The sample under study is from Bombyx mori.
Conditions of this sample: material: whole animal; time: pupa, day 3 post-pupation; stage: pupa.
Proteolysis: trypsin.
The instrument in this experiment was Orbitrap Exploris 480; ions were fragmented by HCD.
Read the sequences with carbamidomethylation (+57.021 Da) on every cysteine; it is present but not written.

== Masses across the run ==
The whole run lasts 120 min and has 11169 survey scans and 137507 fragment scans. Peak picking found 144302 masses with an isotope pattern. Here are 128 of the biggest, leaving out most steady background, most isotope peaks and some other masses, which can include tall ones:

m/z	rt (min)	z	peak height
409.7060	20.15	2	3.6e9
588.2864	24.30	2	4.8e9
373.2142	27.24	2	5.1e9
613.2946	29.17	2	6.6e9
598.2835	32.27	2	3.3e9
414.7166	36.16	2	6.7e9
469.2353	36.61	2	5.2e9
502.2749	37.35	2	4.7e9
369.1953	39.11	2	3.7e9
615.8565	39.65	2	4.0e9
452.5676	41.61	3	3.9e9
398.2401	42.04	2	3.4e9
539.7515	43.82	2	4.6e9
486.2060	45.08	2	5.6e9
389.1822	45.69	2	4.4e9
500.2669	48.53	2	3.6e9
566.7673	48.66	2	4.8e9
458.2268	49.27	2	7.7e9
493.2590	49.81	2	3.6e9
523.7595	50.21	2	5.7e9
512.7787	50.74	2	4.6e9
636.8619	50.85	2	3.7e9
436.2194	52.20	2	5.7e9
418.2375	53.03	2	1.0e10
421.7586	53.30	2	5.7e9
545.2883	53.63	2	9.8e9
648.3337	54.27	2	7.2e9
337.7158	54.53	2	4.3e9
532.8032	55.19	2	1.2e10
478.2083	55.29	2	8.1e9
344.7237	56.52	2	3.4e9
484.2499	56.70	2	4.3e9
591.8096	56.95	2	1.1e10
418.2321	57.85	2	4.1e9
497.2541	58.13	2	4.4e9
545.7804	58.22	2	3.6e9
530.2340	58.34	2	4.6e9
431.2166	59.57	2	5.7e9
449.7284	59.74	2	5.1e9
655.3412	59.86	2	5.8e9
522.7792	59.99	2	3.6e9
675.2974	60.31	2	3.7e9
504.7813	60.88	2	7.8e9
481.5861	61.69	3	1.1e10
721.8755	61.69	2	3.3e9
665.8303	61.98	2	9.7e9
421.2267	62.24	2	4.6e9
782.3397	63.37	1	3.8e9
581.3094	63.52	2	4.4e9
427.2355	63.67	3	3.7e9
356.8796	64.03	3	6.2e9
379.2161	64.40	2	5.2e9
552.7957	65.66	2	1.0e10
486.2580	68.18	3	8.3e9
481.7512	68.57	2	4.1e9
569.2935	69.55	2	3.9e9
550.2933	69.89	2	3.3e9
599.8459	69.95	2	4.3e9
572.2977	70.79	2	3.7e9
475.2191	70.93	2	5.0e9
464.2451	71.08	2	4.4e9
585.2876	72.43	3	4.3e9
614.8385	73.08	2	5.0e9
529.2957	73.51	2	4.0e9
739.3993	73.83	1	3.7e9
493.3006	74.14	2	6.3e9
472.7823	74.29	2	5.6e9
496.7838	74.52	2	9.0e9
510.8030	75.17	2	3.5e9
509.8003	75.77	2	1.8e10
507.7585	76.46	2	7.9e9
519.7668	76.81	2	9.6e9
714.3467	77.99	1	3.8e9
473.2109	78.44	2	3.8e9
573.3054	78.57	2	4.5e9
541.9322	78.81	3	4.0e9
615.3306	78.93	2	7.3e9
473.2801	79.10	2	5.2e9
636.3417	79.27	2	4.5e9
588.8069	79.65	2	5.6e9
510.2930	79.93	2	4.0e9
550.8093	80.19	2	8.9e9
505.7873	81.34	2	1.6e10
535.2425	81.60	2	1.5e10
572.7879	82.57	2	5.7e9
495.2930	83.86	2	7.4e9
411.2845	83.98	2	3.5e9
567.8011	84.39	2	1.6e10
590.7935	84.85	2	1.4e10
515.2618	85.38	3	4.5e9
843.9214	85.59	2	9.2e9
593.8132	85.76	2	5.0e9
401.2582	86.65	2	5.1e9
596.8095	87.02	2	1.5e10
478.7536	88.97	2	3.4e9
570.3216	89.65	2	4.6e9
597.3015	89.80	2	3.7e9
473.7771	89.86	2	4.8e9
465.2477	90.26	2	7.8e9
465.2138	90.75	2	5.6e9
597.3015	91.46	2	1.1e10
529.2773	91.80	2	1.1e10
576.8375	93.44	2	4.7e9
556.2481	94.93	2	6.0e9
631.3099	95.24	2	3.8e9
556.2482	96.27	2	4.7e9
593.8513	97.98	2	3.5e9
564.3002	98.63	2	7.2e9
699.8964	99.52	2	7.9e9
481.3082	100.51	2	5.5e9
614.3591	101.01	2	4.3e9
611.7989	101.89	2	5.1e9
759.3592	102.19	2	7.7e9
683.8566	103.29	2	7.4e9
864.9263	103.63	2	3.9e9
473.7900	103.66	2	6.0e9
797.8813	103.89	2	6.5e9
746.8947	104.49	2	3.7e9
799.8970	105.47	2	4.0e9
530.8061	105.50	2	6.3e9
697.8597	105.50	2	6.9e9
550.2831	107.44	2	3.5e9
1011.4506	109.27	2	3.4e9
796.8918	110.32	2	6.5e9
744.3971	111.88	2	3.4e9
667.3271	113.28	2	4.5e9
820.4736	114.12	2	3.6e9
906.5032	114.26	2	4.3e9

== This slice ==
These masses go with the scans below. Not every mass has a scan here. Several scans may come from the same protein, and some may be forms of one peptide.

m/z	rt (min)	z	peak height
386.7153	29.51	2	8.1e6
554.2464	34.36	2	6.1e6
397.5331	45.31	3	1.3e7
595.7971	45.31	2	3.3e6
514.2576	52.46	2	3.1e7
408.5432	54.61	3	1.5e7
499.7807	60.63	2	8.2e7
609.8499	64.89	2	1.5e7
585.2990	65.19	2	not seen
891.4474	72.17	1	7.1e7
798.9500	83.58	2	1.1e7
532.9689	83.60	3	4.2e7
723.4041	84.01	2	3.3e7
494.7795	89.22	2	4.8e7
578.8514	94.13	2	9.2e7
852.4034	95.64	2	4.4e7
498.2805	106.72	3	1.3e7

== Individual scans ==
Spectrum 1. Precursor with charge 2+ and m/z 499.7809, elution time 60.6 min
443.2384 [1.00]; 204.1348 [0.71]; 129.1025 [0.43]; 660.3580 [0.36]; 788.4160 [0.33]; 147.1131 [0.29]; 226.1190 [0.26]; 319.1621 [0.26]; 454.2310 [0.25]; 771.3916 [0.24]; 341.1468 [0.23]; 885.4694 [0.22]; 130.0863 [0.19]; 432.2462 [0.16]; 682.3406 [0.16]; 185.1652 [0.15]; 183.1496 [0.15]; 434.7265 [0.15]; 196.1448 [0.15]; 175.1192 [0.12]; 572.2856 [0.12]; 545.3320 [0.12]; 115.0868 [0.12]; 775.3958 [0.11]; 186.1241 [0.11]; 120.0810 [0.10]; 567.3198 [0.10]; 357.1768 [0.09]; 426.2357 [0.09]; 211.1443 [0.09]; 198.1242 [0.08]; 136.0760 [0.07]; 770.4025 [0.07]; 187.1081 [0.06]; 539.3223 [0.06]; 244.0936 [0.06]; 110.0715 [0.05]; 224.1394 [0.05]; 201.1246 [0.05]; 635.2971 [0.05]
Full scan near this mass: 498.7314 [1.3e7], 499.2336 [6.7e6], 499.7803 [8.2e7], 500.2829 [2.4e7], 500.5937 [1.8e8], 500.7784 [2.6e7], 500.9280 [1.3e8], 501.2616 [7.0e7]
Best candidate: LPQDIIDGK
Posterior probability: 99%
From: Poly [ADP-ribose] polymerase (A0A8R1WHG7)
Assignments:
147.1131: y1
204.1348: y2
319.1621: y3
432.2462: y4
545.3320: y5
660.3580: y6
788.4160: y7
885.4694: y8
443.2384: y8^2
211.1443: b2
454.2310: b4
567.3198: b5
129.1025: y1-18
130.0863: y1-17
186.1241: y2-18
187.1081: y2-17
770.4025: y7-18
771.3916: y7-17
434.7265: y8-17^2
183.1496: a2
426.2357: a4
539.3223: a5
198.1242: internal PQ-28
226.1190: internal PQ
244.0936: internal QD
341.1468: internal PQD
357.1768: internal QDI
682.3406: internal PQDIID

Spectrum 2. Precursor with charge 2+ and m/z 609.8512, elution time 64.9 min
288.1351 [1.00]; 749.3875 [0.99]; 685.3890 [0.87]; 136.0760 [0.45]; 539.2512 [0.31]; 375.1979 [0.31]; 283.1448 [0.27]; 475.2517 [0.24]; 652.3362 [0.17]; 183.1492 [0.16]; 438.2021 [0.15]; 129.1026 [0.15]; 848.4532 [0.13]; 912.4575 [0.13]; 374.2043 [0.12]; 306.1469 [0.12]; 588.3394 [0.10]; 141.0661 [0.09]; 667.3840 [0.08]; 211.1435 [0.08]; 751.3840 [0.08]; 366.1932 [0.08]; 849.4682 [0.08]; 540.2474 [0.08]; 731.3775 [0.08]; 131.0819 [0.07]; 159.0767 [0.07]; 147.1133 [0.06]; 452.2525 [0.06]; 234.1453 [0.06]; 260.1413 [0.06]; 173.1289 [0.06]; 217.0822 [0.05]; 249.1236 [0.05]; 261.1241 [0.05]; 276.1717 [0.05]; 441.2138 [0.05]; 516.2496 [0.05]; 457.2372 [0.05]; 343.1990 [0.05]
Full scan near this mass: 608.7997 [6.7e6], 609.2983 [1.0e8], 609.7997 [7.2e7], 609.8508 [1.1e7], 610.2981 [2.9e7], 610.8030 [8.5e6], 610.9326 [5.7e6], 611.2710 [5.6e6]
Best candidate: LSEATVAVISTK
Posterior probability: 60%
Also possible: SLRRLSANSSK [15%]
Different peptides fit this precursor.
From: Poly [ADP-ribose] polymerase (A0A8R1WHG7), if the peptide is right
Assignments (best match):
147.1133: y1
129.1026: y1-18
173.1289: a2
Probably mixed in: GTFYPLTGM[+15.9949]SK (2+, m/z 609.30): b2 159.0767, y2 234.1453, b3 306.1469, y4 438.2021, y5 539.2512, y6 652.3362, y7 749.3875

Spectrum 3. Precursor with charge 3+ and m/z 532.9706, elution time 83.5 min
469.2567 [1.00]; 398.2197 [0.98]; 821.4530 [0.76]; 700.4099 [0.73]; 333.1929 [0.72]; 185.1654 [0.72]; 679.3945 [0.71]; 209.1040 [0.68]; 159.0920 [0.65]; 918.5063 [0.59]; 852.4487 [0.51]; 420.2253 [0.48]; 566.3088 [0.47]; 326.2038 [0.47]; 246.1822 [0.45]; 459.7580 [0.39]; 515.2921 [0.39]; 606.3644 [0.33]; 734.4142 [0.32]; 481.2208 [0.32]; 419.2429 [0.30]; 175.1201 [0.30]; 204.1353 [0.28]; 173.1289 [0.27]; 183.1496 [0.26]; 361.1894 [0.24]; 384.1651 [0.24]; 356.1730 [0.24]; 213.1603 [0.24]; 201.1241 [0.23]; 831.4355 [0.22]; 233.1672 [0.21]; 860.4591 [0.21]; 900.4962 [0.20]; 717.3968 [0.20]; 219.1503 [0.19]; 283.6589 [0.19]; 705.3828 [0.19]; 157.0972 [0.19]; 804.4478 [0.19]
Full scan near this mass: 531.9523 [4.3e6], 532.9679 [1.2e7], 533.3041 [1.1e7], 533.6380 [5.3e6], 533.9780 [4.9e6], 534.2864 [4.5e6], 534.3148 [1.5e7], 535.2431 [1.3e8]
Best candidate: LFHAPLPSQNFVVK
Posterior probability: 99%
From: Poly [ADP-ribose] polymerase (A0A8R1WHG7)
Assignments:
246.1822: y2
173.1289: y3^2
606.3644: y5
734.4142: y6
821.4530: y7
918.5063: y8
459.7580: y8^2
398.2197: b3
469.2567: b4
566.3088: b5
283.6589: b5^2
679.3945: b6
717.3968: y6-17
900.4962: y8-18
233.1672: a2
209.1040: internal HA
356.1730: internal FHA
361.1894: internal NFV
419.2429: internal HAPL

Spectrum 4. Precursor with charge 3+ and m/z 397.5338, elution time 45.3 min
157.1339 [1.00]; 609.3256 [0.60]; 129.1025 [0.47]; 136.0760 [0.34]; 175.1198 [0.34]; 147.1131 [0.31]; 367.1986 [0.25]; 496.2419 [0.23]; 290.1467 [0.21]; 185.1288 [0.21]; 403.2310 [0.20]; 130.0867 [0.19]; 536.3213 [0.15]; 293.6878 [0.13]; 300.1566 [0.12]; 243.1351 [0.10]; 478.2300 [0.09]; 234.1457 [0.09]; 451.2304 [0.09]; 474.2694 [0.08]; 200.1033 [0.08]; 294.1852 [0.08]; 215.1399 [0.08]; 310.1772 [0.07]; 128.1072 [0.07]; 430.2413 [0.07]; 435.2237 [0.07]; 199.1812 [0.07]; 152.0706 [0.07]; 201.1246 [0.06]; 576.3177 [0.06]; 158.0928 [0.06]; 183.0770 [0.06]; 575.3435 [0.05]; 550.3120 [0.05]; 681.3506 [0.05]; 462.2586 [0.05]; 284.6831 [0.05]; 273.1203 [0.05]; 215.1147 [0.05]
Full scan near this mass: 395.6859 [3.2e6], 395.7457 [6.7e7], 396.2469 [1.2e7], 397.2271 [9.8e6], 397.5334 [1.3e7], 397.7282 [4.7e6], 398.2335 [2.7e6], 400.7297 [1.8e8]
Best candidate: MKDLDNALDR
Posterior probability: 90%
From: Poly [ADP-ribose] polymerase (A0A8R1WHG7)
Assignments:
175.1198: y1
290.1467: y2
403.2310: y3
474.2694: y4
451.2304: b8^2
158.0928: y1-17
273.1203: y2-17

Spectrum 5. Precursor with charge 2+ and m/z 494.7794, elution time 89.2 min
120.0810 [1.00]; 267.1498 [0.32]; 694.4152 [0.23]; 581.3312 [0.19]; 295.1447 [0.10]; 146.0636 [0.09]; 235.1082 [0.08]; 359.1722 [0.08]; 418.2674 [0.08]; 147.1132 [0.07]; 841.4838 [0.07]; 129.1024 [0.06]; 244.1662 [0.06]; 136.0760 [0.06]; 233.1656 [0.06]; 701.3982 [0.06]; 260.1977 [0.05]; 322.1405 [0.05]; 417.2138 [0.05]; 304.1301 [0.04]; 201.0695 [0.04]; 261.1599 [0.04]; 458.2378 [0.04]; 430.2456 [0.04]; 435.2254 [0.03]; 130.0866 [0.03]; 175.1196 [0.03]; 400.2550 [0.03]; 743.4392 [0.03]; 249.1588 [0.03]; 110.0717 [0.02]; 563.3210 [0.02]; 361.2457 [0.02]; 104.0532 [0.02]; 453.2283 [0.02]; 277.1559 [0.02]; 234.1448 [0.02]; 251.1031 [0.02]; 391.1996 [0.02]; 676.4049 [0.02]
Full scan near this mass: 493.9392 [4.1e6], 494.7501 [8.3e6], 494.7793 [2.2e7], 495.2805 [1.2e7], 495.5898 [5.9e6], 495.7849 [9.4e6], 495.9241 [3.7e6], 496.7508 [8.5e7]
Best candidate: FFIYGTLK
Posterior probability: 99%
From: Poly [ADP-ribose] polymerase (A0A8R1WHG7)
Assignments:
147.1132: y1
260.1977: y2
361.2457: y3
418.2674: y4
581.3312: y5
694.4152: y6
841.4838: y7
295.1447: b2
129.1024: y1-18
130.0866: y1-17
400.2550: y4-18
563.3210: y5-18
676.4049: y6-18
267.1498: a2
233.1656: internal FI-28
249.1588: internal IY-28
261.1599: internal FI
277.1559: internal IY
304.1301: internal YGT-18
322.1405: internal YGT
435.2254: internal IYGT
120.0810: immonium F
136.0760: immonium Y

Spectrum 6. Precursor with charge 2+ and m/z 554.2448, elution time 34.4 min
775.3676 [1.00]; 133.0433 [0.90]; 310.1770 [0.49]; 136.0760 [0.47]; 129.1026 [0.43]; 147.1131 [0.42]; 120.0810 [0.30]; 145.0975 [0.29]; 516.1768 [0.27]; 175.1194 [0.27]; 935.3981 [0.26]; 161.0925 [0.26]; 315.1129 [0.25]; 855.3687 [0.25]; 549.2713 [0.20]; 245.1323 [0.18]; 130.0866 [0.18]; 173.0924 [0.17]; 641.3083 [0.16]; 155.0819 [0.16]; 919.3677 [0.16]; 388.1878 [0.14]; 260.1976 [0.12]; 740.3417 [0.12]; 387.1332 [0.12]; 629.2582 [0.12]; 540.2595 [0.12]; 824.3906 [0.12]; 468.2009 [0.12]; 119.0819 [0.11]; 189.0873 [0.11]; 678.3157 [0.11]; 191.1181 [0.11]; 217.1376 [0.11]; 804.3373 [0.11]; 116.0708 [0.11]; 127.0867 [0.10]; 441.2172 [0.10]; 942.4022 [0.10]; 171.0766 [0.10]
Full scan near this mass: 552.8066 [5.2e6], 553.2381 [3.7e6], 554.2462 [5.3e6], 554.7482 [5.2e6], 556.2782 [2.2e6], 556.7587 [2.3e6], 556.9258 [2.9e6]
Best candidate: ATCPECEIK
Posterior probability: 99%
From: Poly [ADP-ribose] polymerase (A0A8R1WHG7)
Assignments:
147.1131: y1
260.1976: y2
549.2713: y4
678.3157: y5
775.3676: y6
388.1878: y6^2
935.3981: y7
468.2009: y7^2
173.0924: b2
129.1026: y1-18
130.0866: y1-17
155.0819: b2-18
315.1129: b3-18
145.0975: a2
387.1332: internal CPE
516.1768: internal PECE
629.2582: internal PECEI
133.0433: immonium C(cam)

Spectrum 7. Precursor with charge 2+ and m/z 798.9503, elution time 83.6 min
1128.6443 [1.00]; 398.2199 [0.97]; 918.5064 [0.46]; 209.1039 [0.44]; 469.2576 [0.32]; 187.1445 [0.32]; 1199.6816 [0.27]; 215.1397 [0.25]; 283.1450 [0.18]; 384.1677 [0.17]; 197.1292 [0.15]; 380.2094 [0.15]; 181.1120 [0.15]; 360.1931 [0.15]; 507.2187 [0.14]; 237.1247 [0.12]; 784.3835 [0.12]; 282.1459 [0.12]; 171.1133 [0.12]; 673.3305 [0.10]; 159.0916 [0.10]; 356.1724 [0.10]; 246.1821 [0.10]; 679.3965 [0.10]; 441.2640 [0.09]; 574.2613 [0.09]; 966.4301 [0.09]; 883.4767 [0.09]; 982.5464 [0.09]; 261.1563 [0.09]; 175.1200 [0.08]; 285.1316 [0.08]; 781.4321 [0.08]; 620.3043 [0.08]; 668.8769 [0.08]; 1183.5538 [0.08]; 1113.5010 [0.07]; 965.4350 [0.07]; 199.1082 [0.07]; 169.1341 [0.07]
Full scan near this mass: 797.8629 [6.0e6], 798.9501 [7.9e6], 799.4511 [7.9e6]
Same neutral mass as scan 3, in a different charge state and at about the same time. The peaks in common include scan 3's b3, b4, b6, y2 and y8.
Best candidate: LFHAPLPSQNFVVK
Posterior probability: 90%
From: Poly [ADP-ribose] polymerase (A0A8R1WHG7)
Assignments:
246.1821: y2
918.5064: y8
1128.6443: y10
1199.6816: y11
668.8769: y12^2
398.2199: b3
469.2576: b4
679.3965: b6
380.2094: b3-18
441.2640: a4
209.1039: internal HA
356.1724: internal FHA
574.2613: internal PSQNF
673.3305: internal PSQNFV

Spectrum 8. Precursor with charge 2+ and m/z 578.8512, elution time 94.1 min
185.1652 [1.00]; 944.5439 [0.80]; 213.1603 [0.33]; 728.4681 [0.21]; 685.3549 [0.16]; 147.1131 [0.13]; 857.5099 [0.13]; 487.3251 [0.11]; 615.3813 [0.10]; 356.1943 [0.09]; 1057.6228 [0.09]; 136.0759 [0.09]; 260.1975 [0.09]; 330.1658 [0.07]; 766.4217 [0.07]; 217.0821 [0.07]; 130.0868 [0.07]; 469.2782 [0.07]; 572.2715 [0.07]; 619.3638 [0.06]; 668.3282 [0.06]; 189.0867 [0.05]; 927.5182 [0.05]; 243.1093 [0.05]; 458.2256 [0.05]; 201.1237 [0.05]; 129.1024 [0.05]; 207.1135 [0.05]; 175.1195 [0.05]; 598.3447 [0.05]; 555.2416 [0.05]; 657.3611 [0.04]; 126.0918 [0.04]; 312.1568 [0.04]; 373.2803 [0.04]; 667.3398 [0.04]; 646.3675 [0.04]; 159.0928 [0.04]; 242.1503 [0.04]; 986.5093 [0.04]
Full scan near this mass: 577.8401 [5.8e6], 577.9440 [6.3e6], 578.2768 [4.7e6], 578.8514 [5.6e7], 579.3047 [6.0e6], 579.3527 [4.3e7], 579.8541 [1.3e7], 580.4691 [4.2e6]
Best candidate: VLSELQNLIK
Posterior probability: 99%
From: Poly [ADP-ribose] polymerase (A0A8R1WHG7)
Assignments:
147.1131: y1
260.1975: y2
373.2803: y3
487.3251: y4
615.3813: y5
728.4681: y6
857.5099: y7
944.5439: y8
1057.6228: y9
213.1603: b2
129.1024: y1-18
130.0868: y1-17
927.5182: y8-17
185.1652: a2
189.0867: internal SE-28
201.1237: internal LS
217.0821: internal SE
242.1503: internal LQ
243.1093: internal QN
312.1568: internal LSE-18
330.1658: internal LSE
356.1943: internal LQN
458.2256: internal SELQ
469.2782: internal LQNL

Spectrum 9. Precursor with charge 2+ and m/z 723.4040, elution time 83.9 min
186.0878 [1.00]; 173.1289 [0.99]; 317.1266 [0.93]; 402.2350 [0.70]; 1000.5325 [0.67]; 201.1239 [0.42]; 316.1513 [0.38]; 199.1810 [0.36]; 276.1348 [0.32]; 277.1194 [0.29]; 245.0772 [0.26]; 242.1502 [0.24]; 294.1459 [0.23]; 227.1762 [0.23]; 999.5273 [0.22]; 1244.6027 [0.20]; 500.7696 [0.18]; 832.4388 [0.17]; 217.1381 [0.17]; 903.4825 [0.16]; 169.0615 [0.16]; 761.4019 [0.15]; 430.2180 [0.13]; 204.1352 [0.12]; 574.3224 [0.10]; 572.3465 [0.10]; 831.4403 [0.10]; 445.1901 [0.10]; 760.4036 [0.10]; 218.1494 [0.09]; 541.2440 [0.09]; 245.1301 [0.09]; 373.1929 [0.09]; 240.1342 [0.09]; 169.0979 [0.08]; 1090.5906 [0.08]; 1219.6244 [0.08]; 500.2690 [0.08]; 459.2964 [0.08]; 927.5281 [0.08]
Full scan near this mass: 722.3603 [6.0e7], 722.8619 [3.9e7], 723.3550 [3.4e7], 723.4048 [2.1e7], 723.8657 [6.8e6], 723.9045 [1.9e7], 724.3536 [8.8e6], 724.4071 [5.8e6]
Best candidate: ILEYNLQGIPTGK
Posterior probability: 99%
From: Poly [ADP-ribose] polymerase (A0A8R1WHG7)
Assignments:
204.1352: y2
402.2350: y4
572.3465: y6
927.5281: y9
1090.5906: y10
1219.6244: y11
227.1762: b2
199.1810: a2
Probably mixed in: SLDEPAAWDQLAK (2+, m/z 722.36): b2 201.1239, y2 218.1494, b3 316.1513, y4 459.2964, y5 574.3224, y6 760.4036, y7 831.4403, y9 999.5273

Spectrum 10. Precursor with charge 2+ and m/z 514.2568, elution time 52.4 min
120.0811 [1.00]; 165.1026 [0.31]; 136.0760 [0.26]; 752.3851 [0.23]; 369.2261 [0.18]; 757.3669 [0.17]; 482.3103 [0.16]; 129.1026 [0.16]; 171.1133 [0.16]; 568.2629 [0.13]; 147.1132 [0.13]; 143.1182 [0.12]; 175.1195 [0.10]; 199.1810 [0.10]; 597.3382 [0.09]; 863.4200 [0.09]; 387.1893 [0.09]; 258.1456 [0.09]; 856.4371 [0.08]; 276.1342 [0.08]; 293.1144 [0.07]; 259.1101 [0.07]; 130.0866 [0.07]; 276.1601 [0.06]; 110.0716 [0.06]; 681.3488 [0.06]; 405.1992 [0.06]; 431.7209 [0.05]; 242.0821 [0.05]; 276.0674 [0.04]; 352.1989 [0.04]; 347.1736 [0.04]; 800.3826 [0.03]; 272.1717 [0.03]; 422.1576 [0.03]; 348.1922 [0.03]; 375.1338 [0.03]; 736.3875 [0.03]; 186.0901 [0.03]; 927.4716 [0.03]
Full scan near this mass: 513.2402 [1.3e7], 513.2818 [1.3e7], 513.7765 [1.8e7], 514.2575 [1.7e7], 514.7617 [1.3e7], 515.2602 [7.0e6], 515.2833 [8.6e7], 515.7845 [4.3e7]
Best candidate: FQALYEEK
Posterior probability: 99%
From: Poly [ADP-ribose] polymerase (A0A8R1WHG7)
Assignments:
147.1132: y1
405.1992: y3
568.2629: y4
681.3488: y5
752.3851: y6
276.1342: b2
347.1736: b3
129.1026: y1-18
130.0866: y1-17
258.1456: y2-18
387.1893: y3-18
863.4200: y7-17
431.7209: y7-18^2
259.1101: b2-17
293.1144: internal YE
348.1922: internal ALY
422.1576: internal YEE
120.0811: immonium F
136.0760: immonium Y

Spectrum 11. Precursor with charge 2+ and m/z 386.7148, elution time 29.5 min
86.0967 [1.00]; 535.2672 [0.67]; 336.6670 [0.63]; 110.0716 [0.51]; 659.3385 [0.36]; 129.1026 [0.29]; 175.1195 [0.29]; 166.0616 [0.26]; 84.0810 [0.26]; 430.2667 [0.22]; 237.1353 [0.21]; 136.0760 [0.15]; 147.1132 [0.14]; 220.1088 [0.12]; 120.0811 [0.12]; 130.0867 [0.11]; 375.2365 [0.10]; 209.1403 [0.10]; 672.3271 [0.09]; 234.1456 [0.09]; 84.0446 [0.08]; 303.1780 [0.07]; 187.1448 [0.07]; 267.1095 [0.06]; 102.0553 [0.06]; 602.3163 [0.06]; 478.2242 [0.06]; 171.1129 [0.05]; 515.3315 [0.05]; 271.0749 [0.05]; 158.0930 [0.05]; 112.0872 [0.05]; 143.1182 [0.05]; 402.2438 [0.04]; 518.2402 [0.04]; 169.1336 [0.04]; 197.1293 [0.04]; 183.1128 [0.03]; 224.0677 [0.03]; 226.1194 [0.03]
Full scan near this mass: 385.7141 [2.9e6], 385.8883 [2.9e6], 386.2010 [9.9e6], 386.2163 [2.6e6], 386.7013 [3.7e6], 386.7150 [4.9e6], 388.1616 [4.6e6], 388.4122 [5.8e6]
Best candidate: LGGDPVSK
Posterior probability: 99%
From: Poly [ADP-ribose] polymerase (A0A8R1WHG7)
Assignments:
147.1132: y1
234.1456: y2
430.2667: y4
602.3163: y6
659.3385: y7
171.1129: b2
129.1026: y1-18
130.0867: y1-17
143.1182: a2
84.0810: immonium K-17
86.0967: immonium L/I

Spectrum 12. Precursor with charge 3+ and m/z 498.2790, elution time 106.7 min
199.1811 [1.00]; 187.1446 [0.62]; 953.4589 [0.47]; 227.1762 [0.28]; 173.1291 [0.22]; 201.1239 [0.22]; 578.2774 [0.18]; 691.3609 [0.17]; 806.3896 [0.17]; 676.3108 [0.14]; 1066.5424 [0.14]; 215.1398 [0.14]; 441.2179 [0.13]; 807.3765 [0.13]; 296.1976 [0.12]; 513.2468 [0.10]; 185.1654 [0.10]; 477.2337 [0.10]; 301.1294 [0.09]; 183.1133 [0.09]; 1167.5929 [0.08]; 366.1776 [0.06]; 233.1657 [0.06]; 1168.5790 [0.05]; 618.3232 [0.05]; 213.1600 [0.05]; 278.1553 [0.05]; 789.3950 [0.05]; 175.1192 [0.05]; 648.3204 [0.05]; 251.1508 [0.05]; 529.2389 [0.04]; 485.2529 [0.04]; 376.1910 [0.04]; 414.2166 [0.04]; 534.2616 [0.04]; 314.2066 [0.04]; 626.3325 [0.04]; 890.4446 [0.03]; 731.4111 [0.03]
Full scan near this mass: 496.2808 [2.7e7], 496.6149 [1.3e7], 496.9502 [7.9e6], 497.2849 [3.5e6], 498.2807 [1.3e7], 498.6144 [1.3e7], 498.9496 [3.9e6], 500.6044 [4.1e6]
Best candidate: LIVTIFDIHYMK
Posterior probability: 99%
From: Poly [ADP-ribose] polymerase (A0A8R1WHG7)
Assignments:
278.1553: y2
441.2179: y3
578.2774: y4
691.3609: y5
806.3896: y6
953.4589: y7
477.2337: y7^2
1066.5424: y8
1167.5929: y9
227.1762: b2
199.1811: a2
173.1291: internal VT-28
183.1133: internal VT-18
185.1654: internal IV-28
187.1446: internal TI-28
201.1239: internal VT
213.1600: internal IV
215.1398: internal TI
251.1508: internal IH
296.1976: internal IVT-18
301.1294: internal HY
314.2066: internal IVT
366.1776: internal DIH
376.1910: internal IFD
414.2166: internal IHY
513.2468: internal FDIH
529.2389: internal DIHY

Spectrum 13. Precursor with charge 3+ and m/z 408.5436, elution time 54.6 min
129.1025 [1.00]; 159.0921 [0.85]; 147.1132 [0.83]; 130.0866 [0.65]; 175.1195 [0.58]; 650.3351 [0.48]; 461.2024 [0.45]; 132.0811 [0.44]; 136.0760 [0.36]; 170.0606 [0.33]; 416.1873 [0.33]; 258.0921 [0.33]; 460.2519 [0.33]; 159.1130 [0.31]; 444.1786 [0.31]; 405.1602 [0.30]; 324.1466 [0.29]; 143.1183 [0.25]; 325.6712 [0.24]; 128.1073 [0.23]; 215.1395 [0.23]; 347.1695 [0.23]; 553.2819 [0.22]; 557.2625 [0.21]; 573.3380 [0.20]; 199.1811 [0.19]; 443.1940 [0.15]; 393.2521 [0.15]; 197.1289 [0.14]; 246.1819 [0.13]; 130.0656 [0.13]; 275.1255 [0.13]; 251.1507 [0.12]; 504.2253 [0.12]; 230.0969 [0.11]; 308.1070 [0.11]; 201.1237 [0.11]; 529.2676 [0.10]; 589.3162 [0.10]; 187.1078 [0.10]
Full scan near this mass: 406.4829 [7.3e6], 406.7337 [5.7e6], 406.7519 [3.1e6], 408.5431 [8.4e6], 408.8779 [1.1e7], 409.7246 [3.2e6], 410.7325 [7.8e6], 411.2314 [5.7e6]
Best candidate: WHHLPCFVK
Posterior probability: 99%
From: Poly [ADP-ribose] polymerase (A0A8R1WHG7)
Assignments:
147.1132: y1
246.1819: y2
393.2521: y3
197.1289: y3^2
553.2819: y4
650.3351: y5
325.6712: y5^2
324.1466: b2
461.2024: b3
416.1873: b6^2
129.1025: y1-18
130.0866: y1-17
443.1940: b3-18
230.0969: internal PC-28
251.1507: internal HL
258.0921: internal PC
275.1255: internal HH
308.1070: internal CF
405.1602: internal PCF
504.2253: internal PCFV
159.0921: immonium W

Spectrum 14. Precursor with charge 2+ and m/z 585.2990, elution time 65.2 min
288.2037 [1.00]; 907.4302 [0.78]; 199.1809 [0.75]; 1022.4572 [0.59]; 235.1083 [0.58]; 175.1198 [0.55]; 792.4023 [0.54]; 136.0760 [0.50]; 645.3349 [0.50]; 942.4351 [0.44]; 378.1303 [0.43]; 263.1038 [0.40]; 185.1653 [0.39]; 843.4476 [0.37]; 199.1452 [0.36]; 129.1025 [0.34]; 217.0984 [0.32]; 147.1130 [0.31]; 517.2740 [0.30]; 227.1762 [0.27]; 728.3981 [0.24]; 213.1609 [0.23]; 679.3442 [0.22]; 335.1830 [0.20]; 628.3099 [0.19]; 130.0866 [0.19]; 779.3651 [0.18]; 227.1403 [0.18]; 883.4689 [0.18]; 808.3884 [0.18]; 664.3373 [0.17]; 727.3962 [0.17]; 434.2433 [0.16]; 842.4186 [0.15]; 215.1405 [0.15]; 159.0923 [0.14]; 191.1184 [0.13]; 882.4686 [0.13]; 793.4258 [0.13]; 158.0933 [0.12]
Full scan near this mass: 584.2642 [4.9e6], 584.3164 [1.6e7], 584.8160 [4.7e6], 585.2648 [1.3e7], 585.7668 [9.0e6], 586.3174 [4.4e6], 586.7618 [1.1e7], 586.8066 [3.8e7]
Best candidate: ILYDTEVGMK picked at isotope +1
Posterior probability: 99%
From: Poly [ADP-ribose] polymerase (A0A8R1WHG7)
Assignments:
147.1130: y1
434.2433: y4
664.3373: y6
779.3651: y7
942.4351: y8
227.1762: b2
129.1025: y1-18
130.0866: y1-17
199.1809: a2
136.0760: immonium Y

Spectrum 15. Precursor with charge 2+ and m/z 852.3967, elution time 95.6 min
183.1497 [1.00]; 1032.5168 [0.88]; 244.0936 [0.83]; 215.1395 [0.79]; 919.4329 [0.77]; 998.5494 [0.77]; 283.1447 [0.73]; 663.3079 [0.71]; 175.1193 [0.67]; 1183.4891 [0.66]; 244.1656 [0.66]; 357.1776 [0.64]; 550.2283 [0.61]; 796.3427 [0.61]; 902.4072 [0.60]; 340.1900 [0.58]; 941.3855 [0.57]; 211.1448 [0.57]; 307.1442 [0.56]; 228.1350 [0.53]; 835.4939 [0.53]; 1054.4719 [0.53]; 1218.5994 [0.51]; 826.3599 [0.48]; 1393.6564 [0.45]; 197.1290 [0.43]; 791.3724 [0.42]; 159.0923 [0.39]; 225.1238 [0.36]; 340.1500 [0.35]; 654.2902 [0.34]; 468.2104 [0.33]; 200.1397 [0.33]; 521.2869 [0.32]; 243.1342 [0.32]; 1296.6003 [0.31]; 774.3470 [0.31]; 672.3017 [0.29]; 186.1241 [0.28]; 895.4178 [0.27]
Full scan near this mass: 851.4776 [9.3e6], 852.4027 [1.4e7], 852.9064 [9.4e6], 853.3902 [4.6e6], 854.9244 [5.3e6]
Best candidate: YFPLEIDYGDNETK
Posterior probability: 90%
From: Poly [ADP-ribose] polymerase (A0A8R1WHG7)
Assignments:
826.3599: y7
941.3855: y8
1054.4719: y9
1296.6003: y11
1393.6564: y12
283.1447: a2
Probably mixed in: ELDQWIQQLNECK (2+, m/z 852.41): b2 243.1342, y2 307.1442, y4 550.2283, b5 672.3017, y6 791.3724, y7 919.4329, y8 1032.5168, y9 1218.5994

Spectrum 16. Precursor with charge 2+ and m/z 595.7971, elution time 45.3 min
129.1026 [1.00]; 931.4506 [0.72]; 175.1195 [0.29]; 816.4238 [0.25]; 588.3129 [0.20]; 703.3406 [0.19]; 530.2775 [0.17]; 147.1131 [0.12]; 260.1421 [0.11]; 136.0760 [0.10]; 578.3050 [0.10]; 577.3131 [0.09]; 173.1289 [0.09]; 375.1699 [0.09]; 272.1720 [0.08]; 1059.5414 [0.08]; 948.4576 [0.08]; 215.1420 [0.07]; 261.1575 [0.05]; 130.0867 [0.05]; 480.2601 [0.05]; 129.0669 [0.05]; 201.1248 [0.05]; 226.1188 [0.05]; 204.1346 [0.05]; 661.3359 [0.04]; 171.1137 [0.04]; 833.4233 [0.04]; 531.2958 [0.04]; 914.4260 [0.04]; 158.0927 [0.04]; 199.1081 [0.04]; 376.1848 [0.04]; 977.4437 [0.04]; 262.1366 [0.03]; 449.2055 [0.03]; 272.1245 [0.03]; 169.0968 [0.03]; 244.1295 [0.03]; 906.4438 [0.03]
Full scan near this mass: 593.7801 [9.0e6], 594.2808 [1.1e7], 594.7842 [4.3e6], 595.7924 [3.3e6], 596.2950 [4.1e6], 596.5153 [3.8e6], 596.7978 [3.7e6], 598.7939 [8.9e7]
Best candidate: MKDLDNALDR
Posterior probability: 99%
From: Poly [ADP-ribose] polymerase (A0A8R1WHG7)
Assignments:
175.1195: y1
588.3129: y5
703.3406: y6
816.4238: y7
931.4506: y8
1059.5414: y9
530.2775: y9^2
260.1421: b2
375.1699: b3
158.0927: y1-17
914.4260: y8-17
244.1295: internal KD

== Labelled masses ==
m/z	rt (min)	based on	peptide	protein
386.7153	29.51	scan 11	LGGDPVSK	Poly [ADP-ribose] polymerase (A0A8R1WHG7)
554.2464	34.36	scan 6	ATCPECEIK	Poly [ADP-ribose] polymerase (A0A8R1WHG7)
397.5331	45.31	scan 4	MKDLDNALDR	Poly [ADP-ribose] polymerase (A0A8R1WHG7)
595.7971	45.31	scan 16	MKDLDNALDR	Poly [ADP-ribose] polymerase (A0A8R1WHG7)
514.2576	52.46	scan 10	FQALYEEK	Poly [ADP-ribose] polymerase (A0A8R1WHG7)
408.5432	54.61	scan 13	WHHLPCFVK	Poly [ADP-ribose] polymerase (A0A8R1WHG7)
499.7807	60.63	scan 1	LPQDIIDGK	Poly [ADP-ribose] polymerase (A0A8R1WHG7)
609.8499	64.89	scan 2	LSEATVAVISTK (uncertain)	Poly [ADP-ribose] polymerase (A0A8R1WHG7), if the peptide is right
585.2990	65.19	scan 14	ILYDTEVGMK picked at isotope +1	Poly [ADP-ribose] polymerase (A0A8R1WHG7)
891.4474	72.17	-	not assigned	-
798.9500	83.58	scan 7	LFHAPLPSQNFVVK	Poly [ADP-ribose] polymerase (A0A8R1WHG7)
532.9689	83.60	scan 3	LFHAPLPSQNFVVK	Poly [ADP-ribose] polymerase (A0A8R1WHG7)
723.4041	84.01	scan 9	ILEYNLQGIPTGK	Poly [ADP-ribose] polymerase (A0A8R1WHG7)
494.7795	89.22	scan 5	FFIYGTLK	Poly [ADP-ribose] polymerase (A0A8R1WHG7)
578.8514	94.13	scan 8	VLSELQNLIK	Poly [ADP-ribose] polymerase (A0A8R1WHG7)
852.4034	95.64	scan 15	YFPLEIDYGDNETK	Poly [ADP-ribose] polymerase (A0A8R1WHG7)
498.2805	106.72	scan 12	LIVTIFDIHYMK	Poly [ADP-ribose] polymerase (A0A8R1WHG7)

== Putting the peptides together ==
- Scans 1, 3, 4, 5, 6, 7, 8, 9, 10, 11, 12, 13, 14, 15 and 16: 13 peptides of Poly [ADP-ribose] polymerase (A0A8R1WHG7). These scans cover residues 132-140, 151-160, 167-175, 265-277, 358-371, 391-398, 412-419, 490-498, 597-614, 632-645, 662-673 and 702-711 of its 1000 residues. Scan 2 may belong here too.